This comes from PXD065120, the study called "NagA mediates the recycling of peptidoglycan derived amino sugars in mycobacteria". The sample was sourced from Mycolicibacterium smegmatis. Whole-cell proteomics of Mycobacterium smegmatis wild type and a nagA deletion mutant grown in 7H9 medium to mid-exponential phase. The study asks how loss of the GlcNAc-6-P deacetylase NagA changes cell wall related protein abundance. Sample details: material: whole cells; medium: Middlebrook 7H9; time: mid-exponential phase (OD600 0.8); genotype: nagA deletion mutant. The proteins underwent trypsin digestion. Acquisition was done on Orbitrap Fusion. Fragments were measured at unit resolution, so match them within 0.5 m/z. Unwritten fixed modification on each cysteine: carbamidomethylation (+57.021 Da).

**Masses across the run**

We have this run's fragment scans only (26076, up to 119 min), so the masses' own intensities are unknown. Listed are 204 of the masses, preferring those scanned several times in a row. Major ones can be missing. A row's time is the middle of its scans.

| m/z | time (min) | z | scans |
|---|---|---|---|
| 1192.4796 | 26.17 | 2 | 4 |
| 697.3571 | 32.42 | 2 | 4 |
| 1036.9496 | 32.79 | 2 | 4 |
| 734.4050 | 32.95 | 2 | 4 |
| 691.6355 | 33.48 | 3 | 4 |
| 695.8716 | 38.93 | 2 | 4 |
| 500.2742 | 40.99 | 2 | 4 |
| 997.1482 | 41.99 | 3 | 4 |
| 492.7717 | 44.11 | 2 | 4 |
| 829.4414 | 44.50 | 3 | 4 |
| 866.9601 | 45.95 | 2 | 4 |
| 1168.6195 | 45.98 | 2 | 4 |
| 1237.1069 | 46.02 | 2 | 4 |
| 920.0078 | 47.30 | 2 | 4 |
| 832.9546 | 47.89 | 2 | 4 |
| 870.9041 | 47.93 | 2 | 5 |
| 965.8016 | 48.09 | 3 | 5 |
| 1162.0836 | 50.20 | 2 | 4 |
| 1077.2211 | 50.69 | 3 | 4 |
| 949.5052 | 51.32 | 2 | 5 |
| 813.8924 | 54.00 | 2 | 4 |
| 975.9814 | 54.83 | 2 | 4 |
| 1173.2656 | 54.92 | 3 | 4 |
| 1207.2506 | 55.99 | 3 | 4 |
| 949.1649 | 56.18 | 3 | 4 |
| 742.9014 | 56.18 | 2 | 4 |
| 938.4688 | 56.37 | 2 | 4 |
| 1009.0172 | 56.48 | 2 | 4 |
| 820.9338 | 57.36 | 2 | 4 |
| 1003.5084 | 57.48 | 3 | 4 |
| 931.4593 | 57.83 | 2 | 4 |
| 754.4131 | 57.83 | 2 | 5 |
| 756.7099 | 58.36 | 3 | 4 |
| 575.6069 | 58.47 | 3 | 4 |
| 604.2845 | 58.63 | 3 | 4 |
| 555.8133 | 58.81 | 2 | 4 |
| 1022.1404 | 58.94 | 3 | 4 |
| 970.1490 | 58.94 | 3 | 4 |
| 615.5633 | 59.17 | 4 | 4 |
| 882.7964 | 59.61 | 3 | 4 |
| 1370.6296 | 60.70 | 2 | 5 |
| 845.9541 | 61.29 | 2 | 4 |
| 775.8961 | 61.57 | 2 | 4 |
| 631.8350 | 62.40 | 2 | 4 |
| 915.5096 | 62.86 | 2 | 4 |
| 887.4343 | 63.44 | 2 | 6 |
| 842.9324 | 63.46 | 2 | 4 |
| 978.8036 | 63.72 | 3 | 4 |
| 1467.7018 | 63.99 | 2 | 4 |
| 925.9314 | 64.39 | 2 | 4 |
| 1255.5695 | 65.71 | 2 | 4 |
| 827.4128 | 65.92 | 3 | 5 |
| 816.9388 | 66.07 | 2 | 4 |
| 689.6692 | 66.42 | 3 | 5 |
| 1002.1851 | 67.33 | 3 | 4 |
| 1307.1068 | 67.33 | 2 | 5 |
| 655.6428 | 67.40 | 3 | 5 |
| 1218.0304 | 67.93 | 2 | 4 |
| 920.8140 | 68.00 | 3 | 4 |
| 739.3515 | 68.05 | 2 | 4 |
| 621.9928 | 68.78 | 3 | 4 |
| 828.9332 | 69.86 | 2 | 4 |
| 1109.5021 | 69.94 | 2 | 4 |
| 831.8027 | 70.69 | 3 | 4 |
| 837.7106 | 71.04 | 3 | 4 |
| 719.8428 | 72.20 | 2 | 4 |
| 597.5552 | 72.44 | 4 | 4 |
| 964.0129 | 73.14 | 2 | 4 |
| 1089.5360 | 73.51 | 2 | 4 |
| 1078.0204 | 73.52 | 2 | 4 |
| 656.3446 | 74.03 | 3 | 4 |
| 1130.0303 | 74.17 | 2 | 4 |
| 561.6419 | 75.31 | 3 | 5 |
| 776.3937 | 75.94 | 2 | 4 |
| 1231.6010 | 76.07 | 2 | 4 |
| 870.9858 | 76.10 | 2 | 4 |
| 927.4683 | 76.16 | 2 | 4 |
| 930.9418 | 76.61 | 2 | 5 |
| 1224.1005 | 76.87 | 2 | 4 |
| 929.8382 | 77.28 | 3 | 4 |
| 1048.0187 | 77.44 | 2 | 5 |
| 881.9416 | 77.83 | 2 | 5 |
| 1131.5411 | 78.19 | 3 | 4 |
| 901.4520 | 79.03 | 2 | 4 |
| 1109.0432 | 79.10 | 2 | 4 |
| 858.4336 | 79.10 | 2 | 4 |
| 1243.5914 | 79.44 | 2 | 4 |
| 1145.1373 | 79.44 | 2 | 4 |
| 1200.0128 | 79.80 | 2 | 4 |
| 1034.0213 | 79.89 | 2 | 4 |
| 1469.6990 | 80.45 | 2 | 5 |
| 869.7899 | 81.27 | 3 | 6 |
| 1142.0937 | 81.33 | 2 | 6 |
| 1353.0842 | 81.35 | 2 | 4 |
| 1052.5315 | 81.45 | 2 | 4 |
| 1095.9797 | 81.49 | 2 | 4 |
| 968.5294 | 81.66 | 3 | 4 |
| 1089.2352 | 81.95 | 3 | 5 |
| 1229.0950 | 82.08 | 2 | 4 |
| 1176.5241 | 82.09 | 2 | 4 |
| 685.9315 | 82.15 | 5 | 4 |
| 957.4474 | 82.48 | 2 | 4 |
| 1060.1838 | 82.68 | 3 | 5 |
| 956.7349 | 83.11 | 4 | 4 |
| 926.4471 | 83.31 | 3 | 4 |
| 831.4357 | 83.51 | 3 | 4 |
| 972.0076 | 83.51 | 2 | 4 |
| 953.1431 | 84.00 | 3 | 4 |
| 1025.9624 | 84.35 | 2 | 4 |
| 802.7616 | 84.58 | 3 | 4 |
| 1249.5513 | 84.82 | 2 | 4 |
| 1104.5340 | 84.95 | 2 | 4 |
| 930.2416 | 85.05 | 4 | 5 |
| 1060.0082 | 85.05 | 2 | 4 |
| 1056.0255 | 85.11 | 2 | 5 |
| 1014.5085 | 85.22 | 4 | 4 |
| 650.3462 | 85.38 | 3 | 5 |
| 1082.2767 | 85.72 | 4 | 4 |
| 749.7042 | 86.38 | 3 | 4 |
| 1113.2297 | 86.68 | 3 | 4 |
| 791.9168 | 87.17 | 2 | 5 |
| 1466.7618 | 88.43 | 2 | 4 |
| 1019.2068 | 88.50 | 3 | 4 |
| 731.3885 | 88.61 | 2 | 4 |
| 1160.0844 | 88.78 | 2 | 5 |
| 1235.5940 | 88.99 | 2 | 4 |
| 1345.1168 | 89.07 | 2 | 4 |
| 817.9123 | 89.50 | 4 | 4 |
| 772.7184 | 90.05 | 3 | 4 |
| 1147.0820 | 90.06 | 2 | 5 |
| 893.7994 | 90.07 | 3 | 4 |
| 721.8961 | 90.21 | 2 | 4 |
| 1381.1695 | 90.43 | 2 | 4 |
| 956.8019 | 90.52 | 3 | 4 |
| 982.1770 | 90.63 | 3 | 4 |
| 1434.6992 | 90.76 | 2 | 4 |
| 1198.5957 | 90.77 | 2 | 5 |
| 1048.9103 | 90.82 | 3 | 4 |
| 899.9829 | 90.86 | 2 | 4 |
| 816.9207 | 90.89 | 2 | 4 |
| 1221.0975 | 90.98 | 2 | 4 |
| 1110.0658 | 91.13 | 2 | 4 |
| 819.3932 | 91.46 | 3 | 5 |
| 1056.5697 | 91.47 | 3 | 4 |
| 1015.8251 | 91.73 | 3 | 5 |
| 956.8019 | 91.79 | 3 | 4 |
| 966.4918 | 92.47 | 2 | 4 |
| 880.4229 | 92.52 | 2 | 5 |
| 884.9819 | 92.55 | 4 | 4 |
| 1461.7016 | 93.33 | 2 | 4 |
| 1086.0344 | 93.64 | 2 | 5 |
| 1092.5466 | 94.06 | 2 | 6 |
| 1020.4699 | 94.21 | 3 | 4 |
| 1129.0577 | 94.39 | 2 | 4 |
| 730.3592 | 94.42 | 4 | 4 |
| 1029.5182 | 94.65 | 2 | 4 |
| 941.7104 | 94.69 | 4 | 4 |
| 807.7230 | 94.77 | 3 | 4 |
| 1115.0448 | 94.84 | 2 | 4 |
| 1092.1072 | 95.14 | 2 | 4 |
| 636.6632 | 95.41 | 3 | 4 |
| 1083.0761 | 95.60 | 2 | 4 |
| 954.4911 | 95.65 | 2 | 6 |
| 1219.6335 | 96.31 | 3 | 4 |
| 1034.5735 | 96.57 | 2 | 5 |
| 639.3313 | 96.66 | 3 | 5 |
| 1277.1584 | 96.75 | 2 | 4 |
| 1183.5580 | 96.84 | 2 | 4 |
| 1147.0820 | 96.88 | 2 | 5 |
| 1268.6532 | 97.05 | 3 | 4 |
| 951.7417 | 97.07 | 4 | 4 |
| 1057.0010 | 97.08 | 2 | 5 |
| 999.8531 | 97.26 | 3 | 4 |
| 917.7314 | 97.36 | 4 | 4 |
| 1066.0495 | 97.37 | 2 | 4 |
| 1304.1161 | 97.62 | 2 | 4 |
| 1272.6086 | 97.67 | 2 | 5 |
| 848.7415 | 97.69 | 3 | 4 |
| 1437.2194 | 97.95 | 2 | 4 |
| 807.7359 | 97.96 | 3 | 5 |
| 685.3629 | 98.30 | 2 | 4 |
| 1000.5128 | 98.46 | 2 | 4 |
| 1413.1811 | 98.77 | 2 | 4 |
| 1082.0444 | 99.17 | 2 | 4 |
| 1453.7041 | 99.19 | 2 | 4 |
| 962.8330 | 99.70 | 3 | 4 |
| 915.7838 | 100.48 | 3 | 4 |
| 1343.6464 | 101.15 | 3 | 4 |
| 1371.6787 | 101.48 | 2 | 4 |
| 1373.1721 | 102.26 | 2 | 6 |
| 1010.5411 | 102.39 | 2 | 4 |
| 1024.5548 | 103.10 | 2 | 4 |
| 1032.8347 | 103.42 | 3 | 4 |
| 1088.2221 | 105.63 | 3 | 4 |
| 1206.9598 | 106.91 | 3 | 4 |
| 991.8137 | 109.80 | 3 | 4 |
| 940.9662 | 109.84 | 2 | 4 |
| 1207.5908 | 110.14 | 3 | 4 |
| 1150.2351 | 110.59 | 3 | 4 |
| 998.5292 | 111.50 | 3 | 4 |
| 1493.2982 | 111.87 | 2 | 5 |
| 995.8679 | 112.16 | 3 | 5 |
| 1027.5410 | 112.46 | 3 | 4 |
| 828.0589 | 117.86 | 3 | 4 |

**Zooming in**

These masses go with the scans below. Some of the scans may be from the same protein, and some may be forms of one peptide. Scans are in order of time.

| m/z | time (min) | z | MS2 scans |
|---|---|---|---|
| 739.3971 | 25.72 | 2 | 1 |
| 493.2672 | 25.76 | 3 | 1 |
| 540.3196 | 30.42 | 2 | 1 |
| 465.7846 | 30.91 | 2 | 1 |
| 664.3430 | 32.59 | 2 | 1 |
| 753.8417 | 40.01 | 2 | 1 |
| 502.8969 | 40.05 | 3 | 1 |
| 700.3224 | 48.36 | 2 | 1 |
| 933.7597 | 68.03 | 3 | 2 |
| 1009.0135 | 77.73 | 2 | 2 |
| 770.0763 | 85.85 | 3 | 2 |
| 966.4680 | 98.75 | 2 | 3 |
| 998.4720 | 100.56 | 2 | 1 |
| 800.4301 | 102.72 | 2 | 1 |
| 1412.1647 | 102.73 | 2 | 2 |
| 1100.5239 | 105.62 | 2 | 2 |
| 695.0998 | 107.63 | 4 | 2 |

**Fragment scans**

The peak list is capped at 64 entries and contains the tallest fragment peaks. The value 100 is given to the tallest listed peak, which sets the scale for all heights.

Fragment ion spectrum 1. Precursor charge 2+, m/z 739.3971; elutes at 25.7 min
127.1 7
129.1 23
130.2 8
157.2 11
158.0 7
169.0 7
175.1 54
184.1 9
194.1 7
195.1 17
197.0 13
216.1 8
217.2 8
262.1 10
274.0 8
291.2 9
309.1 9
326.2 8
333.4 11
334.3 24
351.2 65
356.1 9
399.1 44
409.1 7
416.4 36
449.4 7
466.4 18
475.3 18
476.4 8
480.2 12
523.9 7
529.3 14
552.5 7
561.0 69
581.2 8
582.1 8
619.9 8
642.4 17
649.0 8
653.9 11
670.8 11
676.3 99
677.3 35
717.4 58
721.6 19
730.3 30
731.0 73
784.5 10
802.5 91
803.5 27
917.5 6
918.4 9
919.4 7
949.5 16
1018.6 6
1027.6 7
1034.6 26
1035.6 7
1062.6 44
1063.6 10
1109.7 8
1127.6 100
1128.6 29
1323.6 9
Peptide call: HGRPLDTATIPGSR [99%]
Protein: Malto-oligosyltrehalose trehalohydrolase (treZ, I7G8P5)
What each peak is: 175.1 (y1); 195.1 (b2); 262.1 (y2); 334.3 (b3-NH3); 351.2 (b3); 416.4 (y4); 475.3 (b9 2+); 529.3 (y5); 642.4 (y12 2+); 670.8 (y13 2+); 676.3 (b6); 677.3 (b6 iso1); 730.3 (precursor-H2O 2+); 784.5 (y8-H2O); 802.5 (y8); 803.5 (y8 iso1); 917.5 (y9); 949.5 (b9); 1034.6 (a10); 1062.6 (b10); 1063.6 (b10 iso1); 1109.7 (y11-H2O); 1127.6 (y11); 1128.6 (y11 iso1); 1323.6 (y13-NH3)

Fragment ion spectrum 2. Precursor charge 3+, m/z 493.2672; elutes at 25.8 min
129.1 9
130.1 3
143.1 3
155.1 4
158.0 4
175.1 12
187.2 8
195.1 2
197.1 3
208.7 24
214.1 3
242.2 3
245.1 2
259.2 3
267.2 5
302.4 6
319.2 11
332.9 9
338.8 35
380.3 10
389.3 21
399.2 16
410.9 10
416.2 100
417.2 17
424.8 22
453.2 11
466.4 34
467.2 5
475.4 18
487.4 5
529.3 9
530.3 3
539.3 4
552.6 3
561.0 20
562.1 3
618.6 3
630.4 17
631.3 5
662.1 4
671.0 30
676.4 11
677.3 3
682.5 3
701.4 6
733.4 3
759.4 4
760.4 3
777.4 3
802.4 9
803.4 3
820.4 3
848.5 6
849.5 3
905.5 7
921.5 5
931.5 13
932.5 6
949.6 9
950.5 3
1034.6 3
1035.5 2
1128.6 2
Same neutral mass as scan 1, at another charge and at about the same time. The peaks in common include scan 1's b6, b9, b9 2+, y1, y4, y5, y8 and y13 2+.
Peptide call: HGRPLDTATIPGSR [99%]
Protein: Malto-oligosyltrehalose trehalohydrolase (treZ, I7G8P5)
What each peak is: 175.1 (y1); 195.1 (b2); 208.7 (y4 2+); 245.1 (y2-NH3); 319.2 (y3); 338.8 (b6 2+); 380.3 (b7-H2O 2+); 389.3 (b7 2+); 399.2 (y4-NH3); 416.2 (y4); 417.2 (y4 iso1); 424.8 (b8 2+); 466.4 (b9-H2O 2+); 475.4 (b9 2+); 529.3 (y5); 530.3 (y5 iso1); 630.4 (y6); 631.3 (y6 iso1); 671.0 (y13 2+); 676.4 (b6); 677.3 (b6 iso1); 701.4 (y7); 759.4 (b7-H2O); 777.4 (b7); 802.4 (y8); 803.4 (y8 iso1); 848.5 (b8); 849.5 (b8 iso1); 931.5 (b9-H2O); 932.5 (b9-H2O iso1); 949.6 (b9); 950.5 (b9 iso1)

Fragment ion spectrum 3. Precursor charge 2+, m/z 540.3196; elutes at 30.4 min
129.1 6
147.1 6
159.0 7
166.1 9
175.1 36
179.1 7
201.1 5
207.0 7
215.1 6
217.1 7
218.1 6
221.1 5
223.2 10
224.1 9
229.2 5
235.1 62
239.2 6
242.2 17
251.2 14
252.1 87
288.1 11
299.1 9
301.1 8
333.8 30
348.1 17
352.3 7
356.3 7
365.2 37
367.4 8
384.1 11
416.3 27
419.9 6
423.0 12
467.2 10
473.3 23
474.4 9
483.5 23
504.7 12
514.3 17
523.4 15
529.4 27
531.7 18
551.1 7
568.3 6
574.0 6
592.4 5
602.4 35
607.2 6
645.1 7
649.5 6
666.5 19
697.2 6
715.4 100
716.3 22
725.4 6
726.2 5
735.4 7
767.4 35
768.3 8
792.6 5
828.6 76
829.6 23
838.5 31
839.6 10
Peptide call: AGIATHLAAVR [99%]
Protein: Peptidase M20 (MSMEI_4635, I7GE21)
What each peak is: 129.1 (b2); 175.1 (y1); 242.2 (b3); 333.8 (y6 2+); 416.3 (y4); 419.9 (y8 2+); 504.7 (y10 2+); 529.4 (y5); 666.5 (y6); 735.4 (b8); 767.4 (y7); 768.3 (y7 iso1); 838.5 (y8); 839.6 (y8 iso1)

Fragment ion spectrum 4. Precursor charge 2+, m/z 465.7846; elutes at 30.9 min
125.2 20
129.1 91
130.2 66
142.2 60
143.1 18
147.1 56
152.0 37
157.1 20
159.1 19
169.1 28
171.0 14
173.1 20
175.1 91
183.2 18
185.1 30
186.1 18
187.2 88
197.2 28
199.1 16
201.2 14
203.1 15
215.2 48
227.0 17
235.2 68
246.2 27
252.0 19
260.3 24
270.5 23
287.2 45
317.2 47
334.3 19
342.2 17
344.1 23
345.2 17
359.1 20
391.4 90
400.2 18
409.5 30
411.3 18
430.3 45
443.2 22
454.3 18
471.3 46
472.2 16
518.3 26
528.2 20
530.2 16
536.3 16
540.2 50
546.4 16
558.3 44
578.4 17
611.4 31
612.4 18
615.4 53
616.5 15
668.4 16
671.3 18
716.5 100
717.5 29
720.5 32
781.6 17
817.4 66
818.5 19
Peptide call: LTTGQLAVK [99%]
Protein: Malto-oligosyltrehalose trehalohydrolase (treZ, I7G8P5)
What each peak is: 129.1 (y1-H2O); 147.1 (y1); 187.2 (a2); 197.2 (b2-H2O); 215.2 (b2); 246.2 (y2); 317.2 (y3); 409.5 (y8 2+); 430.3 (y4); 558.3 (y5); 615.4 (y6); 616.5 (y6 iso1); 668.4 (b7-NH3); 716.5 (y7); 717.5 (y7 iso1); 817.4 (y8); 818.5 (y8 iso1)

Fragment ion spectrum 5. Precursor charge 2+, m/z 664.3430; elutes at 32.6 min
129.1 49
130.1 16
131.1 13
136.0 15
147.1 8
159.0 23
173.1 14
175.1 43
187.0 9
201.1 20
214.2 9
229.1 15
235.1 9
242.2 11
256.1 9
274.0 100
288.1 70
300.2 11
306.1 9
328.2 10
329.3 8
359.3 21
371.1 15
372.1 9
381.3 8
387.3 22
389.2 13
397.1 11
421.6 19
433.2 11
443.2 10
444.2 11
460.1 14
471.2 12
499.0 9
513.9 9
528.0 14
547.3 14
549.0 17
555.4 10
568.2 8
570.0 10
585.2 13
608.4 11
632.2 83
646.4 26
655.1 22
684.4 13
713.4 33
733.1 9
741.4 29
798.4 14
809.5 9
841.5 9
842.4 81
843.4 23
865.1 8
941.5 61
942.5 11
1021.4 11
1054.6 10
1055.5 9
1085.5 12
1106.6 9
Peptide call: SADLVTGHCVIR [99%]
Protein: Nucleoside triphosphate pyrophosphatase (MSMEG_1811, A0QTE5)
What each peak is: 159.0 (b2); 175.1 (y1); 256.1 (b3-H2O); 274.0 (b3); 288.1 (y2); 359.3 (a4); 387.3 (y3); 471.2 (y8 2+ or b9 2+); 528.0 (y9 2+); 547.3 (y4); 684.4 (y5); 741.4 (y6); 842.4 (y7); 843.4 (y7 iso1); 941.5 (y8); 942.5 (y8 iso1); 1054.6 (y9)

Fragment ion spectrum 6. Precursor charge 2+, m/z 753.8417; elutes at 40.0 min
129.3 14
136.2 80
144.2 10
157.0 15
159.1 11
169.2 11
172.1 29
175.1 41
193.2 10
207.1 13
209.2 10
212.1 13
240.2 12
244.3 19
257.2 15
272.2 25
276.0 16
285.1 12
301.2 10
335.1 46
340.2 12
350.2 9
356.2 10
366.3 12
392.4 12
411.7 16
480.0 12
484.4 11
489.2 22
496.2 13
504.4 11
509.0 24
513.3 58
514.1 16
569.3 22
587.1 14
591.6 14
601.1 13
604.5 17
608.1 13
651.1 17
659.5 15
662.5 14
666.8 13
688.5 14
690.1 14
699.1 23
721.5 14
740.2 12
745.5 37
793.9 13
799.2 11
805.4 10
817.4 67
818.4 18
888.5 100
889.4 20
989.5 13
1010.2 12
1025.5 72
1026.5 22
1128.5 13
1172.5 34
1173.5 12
Peptide call: NGYFHAGTYSSFR [99%]
Protein: Malto-oligosyltrehalose trehalohydrolase (treZ, I7G8P5)
What each peak is: 136.2 (Imm-Y); 144.2 (a2); 157.0 (y1-H2O); 172.1 (b2); 175.1 (y1); 335.1 (b3); 496.2 (y4); 513.3 (y9 2+); 817.4 (y7); 818.4 (y7 iso1); 888.5 (y8); 889.4 (y8 iso1); 1025.5 (y9); 1026.5 (y9 iso1); 1172.5 (y10); 1173.5 (y10 iso1)

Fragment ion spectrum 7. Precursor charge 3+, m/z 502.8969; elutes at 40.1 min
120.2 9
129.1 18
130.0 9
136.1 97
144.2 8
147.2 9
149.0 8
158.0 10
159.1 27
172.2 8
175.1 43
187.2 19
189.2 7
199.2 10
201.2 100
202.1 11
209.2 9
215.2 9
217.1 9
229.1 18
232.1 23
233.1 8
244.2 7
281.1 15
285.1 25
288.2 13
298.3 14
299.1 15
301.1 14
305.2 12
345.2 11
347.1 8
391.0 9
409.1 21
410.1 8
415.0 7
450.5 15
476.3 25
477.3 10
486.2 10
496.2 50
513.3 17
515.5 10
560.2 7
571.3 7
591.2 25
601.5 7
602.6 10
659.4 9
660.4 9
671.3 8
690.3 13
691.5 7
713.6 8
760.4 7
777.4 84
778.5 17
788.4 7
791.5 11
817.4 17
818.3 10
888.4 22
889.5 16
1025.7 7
The same neutral mass as scan 6, in a different charge state and at about the same time. Recurring here: scan 6's b2, y1, y4, y7, y8 and y9 2+.
Peptide call: NGYFHAGTYSSFR [99%]
Protein: Malto-oligosyltrehalose trehalohydrolase (treZ, I7G8P5)
What each peak is: 120.2 (Imm-F); 136.1 (Imm-Y); 144.2 (a2); 158.0 (y1-NH3); 172.2 (b2); 175.1 (y1); 305.2 (y2-NH3); 409.1 (y3 or y7 2+); 496.2 (y4); 513.3 (y9 2+); 591.2 (a5); 659.4 (y5); 690.3 (b6); 691.5 (b6 iso1); 760.4 (y6); 817.4 (y7); 818.3 (y7 iso1); 888.4 (y8)

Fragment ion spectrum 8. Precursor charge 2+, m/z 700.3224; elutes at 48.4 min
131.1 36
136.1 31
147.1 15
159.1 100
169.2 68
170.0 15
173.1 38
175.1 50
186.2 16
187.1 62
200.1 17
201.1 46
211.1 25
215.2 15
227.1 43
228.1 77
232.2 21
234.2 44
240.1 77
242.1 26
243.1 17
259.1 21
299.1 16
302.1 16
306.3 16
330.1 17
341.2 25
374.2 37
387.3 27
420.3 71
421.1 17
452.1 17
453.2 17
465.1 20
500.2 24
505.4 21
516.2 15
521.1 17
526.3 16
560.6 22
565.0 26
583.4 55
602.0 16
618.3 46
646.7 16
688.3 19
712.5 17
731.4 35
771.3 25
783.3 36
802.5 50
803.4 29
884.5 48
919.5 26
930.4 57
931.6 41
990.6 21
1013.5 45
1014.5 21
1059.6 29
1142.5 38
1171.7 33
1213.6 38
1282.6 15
Peptide call: VSAEETAEYWSK [99%]
Protein: Pyridoxine/pyridoxamine 5'-phosphate oxidase (pdxH, A0R420)
What each peak is: 136.1 (Imm-Y); 147.1 (y1); 169.2 (b2-H2O); 187.1 (b2); 234.2 (y2); 240.1 (b3-H2O); 387.3 (b4); 420.3 (y3); 516.2 (b5); 583.4 (y4); 688.3 (b7); 712.5 (y5); 783.3 (y6); 884.5 (y7); 1013.5 (y8); 1014.5 (y8 iso1); 1142.5 (y9); 1213.6 (y10); 1282.6 (y11-H2O)

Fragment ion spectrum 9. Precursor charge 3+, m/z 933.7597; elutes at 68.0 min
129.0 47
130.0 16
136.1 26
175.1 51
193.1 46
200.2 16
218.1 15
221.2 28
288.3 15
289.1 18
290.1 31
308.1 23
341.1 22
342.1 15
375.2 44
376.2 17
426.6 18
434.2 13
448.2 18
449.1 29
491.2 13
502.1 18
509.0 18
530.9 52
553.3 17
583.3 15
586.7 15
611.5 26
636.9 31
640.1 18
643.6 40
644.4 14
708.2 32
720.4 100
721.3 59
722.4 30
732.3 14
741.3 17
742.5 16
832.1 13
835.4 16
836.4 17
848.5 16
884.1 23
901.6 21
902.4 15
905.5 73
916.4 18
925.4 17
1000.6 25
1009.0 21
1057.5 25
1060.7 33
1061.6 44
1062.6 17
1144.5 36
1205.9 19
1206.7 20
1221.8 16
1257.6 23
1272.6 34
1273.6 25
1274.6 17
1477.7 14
Peptide call: KAEFAGHGWDADEIPDPQDPATFER [90%]
Protein: Malto-oligosyltrehalose trehalohydrolase (treZ, I7G8P5)
What each peak is: 175.1 (y1); 200.2 (b2); 434.2 (y3-NH3); 448.2 (a4); 530.9 (y9 2+); 636.9 (y11 2+); 643.6 (b12 2+); 708.2 (b13 2+); 720.4 (y6); 721.3 (y6 iso1); 741.3 (b7); 835.4 (y7); 1060.7 (y9); 1272.6 (y11); 1273.6 (y11 iso1)

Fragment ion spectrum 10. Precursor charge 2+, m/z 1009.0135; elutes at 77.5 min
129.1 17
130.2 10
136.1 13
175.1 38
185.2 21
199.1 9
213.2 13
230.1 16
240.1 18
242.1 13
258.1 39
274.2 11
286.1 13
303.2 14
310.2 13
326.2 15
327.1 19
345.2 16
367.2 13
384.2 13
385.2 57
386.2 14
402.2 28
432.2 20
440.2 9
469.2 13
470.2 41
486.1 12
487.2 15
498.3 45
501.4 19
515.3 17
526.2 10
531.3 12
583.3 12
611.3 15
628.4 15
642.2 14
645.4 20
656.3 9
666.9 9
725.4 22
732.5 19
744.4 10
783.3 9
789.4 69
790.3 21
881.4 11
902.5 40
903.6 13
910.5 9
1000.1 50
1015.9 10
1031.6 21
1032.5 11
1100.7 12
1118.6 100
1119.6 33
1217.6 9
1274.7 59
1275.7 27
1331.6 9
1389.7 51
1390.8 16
Peptide call: QESGLLDGVSEIGSGSVVQR [99%]
Protein: Peptidase M20 (MSMEI_4635, I7GE21)
What each peak is: 175.1 (y1); 230.1 (a2); 240.1 (b2-H2O); 258.1 (b2); 286.1 (y2-NH3); 303.2 (y2); 327.1 (b3-H2O); 345.2 (b3); 384.2 (y3-H2O or b4-H2O); 385.2 (b4-NH3 or y3-NH3); 402.2 (b4 or y3); 487.2 (a5); 498.3 (b5-NH3); 501.4 (y4); 515.3 (b5); 611.3 (b6-NH3); 628.4 (b6 or y6-NH3); 645.4 (y6); 725.4 (b7-H2O); 732.5 (y7); 783.3 (b8-NH3); 789.4 (y8); 790.3 (y8 iso1); 881.4 (b9-H2O); 902.5 (y9); 903.6 (y9 iso1); 1000.1 (precursor-H2O 2+); 1031.6 (y10); 1032.5 (y10 iso1); 1118.6 (y11); 1119.6 (y11 iso1); 1217.6 (y12); 1274.7 (y13); 1275.7 (y13 iso1); 1389.7 (y14); 1390.8 (y14 iso1)

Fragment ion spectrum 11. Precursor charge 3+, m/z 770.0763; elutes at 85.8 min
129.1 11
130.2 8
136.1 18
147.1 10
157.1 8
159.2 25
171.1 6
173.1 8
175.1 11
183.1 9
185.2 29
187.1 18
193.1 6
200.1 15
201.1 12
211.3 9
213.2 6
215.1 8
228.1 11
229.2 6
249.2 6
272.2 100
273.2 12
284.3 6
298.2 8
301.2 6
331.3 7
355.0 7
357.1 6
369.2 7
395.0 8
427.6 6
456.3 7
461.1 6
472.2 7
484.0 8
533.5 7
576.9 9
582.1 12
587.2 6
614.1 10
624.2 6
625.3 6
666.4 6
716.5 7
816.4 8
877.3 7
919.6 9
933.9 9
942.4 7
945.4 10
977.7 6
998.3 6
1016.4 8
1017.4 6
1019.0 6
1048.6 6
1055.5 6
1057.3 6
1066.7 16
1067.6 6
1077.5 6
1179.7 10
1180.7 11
Peptide call: LAEELGRPLSLIAESDLNDPR [99%]
Protein: Malto-oligosyltrehalose trehalohydrolase (treZ, I7G8P5)
What each peak is: 157.1 (a2 or y1-H2O); 175.1 (y1); 185.2 (b2); 272.2 (y2); 369.2 (y3-H2O); 816.4 (y7); 933.9 (y17 2+); 945.4 (y8); 998.3 (y18 2+); 1016.4 (y9); 1017.4 (y9 iso1); 1019.0 (b19 2+); 1048.6 (b10-H2O); 1066.7 (b10); 1179.7 (b11)

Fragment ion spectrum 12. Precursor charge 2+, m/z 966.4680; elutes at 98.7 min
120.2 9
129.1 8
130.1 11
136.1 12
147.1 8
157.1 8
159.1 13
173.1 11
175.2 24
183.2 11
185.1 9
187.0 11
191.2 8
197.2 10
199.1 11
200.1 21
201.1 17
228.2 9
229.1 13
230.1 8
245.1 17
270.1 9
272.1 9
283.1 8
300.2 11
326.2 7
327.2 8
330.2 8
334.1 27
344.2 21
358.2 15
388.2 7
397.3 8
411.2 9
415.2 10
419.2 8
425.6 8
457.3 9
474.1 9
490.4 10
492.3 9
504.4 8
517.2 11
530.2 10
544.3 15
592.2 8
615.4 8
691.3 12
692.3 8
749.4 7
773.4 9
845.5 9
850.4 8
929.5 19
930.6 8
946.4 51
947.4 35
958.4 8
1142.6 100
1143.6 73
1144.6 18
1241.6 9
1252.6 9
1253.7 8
Peptide call: FADLDEVPVPPNWGGYR [90%]
Protein: Pyridoxine/pyridoxamine 5'-phosphate oxidase (pdxH, A0R420)
What each peak is: 136.1 (Imm-Y); 157.1 (y1-H2O); 159.1 (Imm-W); 175.2 (y1); 191.2 (a2); 334.1 (b3); 419.2 (a4); 544.3 (b5-H2O); 691.3 (b6); 929.5 (y8-NH3); 930.6 (y8-NH3 iso1); 946.4 (y8); 947.4 (y8 iso1); 1142.6 (y10); 1143.6 (y10 iso1); 1241.6 (y11)

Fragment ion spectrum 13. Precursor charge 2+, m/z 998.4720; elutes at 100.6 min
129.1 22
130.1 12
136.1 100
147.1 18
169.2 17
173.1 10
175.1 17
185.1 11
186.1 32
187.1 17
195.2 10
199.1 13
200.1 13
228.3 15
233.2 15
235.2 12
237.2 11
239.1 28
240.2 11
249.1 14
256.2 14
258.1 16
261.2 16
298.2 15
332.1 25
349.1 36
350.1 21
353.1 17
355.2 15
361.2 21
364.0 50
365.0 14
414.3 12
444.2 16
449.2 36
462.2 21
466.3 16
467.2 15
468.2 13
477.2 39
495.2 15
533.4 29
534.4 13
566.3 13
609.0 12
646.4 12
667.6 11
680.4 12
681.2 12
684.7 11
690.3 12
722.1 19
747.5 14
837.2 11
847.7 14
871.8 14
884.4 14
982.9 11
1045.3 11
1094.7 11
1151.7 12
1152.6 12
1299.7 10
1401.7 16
Peptide call: QGYYADFGSMETLATTLK [99%]
Protein: Malto-oligosyltrehalose trehalohydrolase (treZ, I7G8P5)
What each peak is: 129.1 (y1-H2O); 136.1 (Imm-Y); 147.1 (y1); 186.1 (b2); 332.1 (b3-NH3); 349.1 (b3); 361.2 (y3); 444.2 (y4-H2O); 462.2 (y4); 495.2 (b4-NH3 or y9-H2O 2+); 533.4 (y5); 534.4 (y5 iso1); 646.4 (y6); 747.5 (y7); 1094.7 (y10); 1151.7 (y11)

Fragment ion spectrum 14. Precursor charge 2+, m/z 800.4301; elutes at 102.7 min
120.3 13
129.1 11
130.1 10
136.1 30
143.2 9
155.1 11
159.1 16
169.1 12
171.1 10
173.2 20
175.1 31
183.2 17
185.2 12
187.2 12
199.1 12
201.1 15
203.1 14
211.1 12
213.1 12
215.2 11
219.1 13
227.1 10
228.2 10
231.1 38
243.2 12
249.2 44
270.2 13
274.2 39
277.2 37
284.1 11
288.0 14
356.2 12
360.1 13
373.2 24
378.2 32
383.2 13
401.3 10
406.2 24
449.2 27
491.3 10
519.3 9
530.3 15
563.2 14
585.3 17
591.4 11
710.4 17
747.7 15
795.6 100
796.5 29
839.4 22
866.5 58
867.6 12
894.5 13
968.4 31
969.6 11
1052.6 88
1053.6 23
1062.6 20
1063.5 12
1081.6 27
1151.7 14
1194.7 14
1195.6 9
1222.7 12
Peptide call: TEFAVWAPLPDVVR [99%]
Protein: Malto-oligosyltrehalose trehalohydrolase (treZ, I7G8P5)
What each peak is: 159.1 (Imm-W); 175.1 (y1); 203.1 (a2); 213.1 (b2-H2O); 231.1 (b2); 274.2 (y2); 356.2 (y3-NH3); 360.1 (b3-H2O); 373.2 (y3); 378.2 (b3); 449.2 (b4); 530.3 (b5-H2O); 585.3 (y5); 795.6 (y7); 796.5 (y7 iso1); 866.5 (y8); 867.6 (y8 iso1); 1052.6 (y9); 1053.6 (y9 iso1); 1151.7 (y10); 1222.7 (y11)

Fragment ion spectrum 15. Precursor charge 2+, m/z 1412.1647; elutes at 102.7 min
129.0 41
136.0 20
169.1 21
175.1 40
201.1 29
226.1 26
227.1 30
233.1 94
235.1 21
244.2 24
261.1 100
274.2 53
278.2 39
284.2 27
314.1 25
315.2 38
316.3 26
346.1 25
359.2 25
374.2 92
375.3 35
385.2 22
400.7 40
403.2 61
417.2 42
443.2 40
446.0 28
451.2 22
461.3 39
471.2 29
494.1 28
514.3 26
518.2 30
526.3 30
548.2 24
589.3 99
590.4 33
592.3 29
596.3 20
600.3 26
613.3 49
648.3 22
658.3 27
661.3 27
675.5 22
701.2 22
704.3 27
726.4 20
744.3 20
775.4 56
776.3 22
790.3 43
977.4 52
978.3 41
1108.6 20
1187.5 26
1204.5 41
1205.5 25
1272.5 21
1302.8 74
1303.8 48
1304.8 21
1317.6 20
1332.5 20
Peptide call: FAPYLSAGSNPWGASINLSDADADEVR [99%]
Protein: Malto-oligosyltrehalose trehalohydrolase (treZ, I7G8P5)
What each peak is: 136.0 (Imm-Y); 175.1 (y1); 201.1 (b2-H2O); 274.2 (y2); 385.2 (y3-H2O); 403.2 (y3); 451.2 (a4); 461.3 (b4-H2O); 518.2 (y4); 589.3 (y5); 590.4 (y5 iso1); 592.3 (b5); 661.3 (b6-H2O); 704.3 (y6); 775.4 (y7); 776.3 (y7 iso1); 977.4 (y9); 978.3 (y9 iso1); 1187.5 (y11-NH3); 1204.5 (y11); 1205.5 (y11 iso1); 1317.6 (y12)

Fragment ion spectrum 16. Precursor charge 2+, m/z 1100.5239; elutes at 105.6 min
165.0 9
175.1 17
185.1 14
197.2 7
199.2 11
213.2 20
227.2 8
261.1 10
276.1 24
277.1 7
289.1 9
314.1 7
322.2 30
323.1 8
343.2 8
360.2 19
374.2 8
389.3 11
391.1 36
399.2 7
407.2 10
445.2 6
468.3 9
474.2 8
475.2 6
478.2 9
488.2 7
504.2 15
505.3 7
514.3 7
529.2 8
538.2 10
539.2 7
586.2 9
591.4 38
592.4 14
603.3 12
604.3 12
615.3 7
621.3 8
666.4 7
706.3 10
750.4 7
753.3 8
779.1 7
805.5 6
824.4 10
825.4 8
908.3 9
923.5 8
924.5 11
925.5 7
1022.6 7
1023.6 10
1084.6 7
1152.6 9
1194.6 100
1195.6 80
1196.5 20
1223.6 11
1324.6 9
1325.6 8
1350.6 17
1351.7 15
Peptide call: LLDGSDEFTAEVVASATGDFR [90%]
Protein: Uncharacterized protein MSMEG_5790/MSMEI_5637 (MSMEG_5790, A0R4D0)
What each peak is: 175.1 (y1); 199.2 (a2); 227.2 (b2); 314.1 (a3); 322.2 (y2); 399.2 (b4); 468.3 (b5-H2O); 666.4 (y6); 753.3 (y7); 824.4 (y8); 923.5 (y9); 1022.6 (y10)

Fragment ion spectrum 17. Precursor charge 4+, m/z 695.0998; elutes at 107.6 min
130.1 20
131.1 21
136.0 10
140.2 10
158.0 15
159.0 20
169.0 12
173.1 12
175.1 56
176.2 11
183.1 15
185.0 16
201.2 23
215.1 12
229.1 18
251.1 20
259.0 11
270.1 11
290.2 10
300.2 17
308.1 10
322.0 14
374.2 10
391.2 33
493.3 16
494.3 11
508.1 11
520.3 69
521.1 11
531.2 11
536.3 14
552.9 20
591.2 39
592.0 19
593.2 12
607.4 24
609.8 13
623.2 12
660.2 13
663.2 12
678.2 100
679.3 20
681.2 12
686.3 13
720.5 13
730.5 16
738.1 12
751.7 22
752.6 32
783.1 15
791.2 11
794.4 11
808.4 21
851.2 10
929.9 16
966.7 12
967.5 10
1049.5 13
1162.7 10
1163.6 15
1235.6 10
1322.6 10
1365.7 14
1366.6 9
Peptide call: LDAVHALMDNTAIHILEELSAETDR [99%]
Protein: Malto-oligosyltrehalose trehalohydrolase (treZ, I7G8P5)
What each peak is: 175.1 (y1); 201.2 (a2); 229.1 (b2); 290.2 (y2); 300.2 (b3); 374.2 (y3-NH3); 391.2 (y3); 520.3 (y4); 536.3 (b5); 591.2 (y5); 607.4 (b6); 678.2 (y6); 679.3 (y6 iso1); 720.5 (b7); 808.4 (b15 2+); 929.9 (b17 2+); 1049.5 (y9); 1162.7 (y10); 1163.6 (b11-H2O); 1235.6 (b12-NH3 or b23-H2O 2+); 1365.7 (b13); 1366.6 (b13 iso1)

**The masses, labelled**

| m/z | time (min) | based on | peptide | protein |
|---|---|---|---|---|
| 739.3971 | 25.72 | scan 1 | HGRPLDTATIPGSR | treZ |
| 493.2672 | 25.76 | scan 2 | HGRPLDTATIPGSR | treZ |
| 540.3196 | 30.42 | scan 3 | AGIATHLAAVR | Peptidase M20 (I7GE21) |
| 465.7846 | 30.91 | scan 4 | LTTGQLAVK | treZ |
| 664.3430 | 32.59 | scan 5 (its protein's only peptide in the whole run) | SADLVTGHCVIR | MSMEG_1811 (rests on one peptide) |
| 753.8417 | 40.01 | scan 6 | NGYFHAGTYSSFR | treZ |
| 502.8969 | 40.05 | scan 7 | NGYFHAGTYSSFR | treZ |
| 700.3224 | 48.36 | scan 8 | VSAEETAEYWSK | pdxH |
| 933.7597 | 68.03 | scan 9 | KAEFAGHGWDADEIPDPQDPATFER | treZ |
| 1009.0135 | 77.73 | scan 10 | QESGLLDGVSEIGSGSVVQR | Peptidase M20 (I7GE21) |
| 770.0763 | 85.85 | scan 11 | LAEELGRPLSLIAESDLNDPR | treZ |
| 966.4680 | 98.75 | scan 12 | FADLDEVPVPPNWGGYR | pdxH |
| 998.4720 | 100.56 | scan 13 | QGYYADFGSMETLATTLK | treZ |
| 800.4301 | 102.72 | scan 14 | TEFAVWAPLPDVVR | treZ |
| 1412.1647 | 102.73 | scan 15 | FAPYLSAGSNPWGASINLSDADADEVR | treZ |
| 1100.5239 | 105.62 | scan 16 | LLDGSDEFTAEVVASATGDFR | MSMEG_5790 |
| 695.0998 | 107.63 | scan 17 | LDAVHALMDNTAIHILEELSAETDR | treZ |

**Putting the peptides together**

- Scans 1, 2, 4, 6, 7, 9, 11, 13, 14, 15 and 17: 9 peptides of Malto-oligosyltrehalose trehalohydrolase (treZ, I7G8P5). These scans cover residues 2-15, 196-222, 243-288, 321-351, 355-368, 392-400 and 445-469 of its 583 residues.
- Scans 3 and 10: 2 peptides of Peptidase M20 (MSMEI_4635, I7GE21). These scans cover residues 122-132 and 261-280 of its 442 residues.
- Scans 8 and 12: 2 peptides of Pyridoxine/pyridoxamine 5'-phosphate oxidase (pdxH, A0R420). These scans cover residues 136-147 and 182-198 of its 230 residues.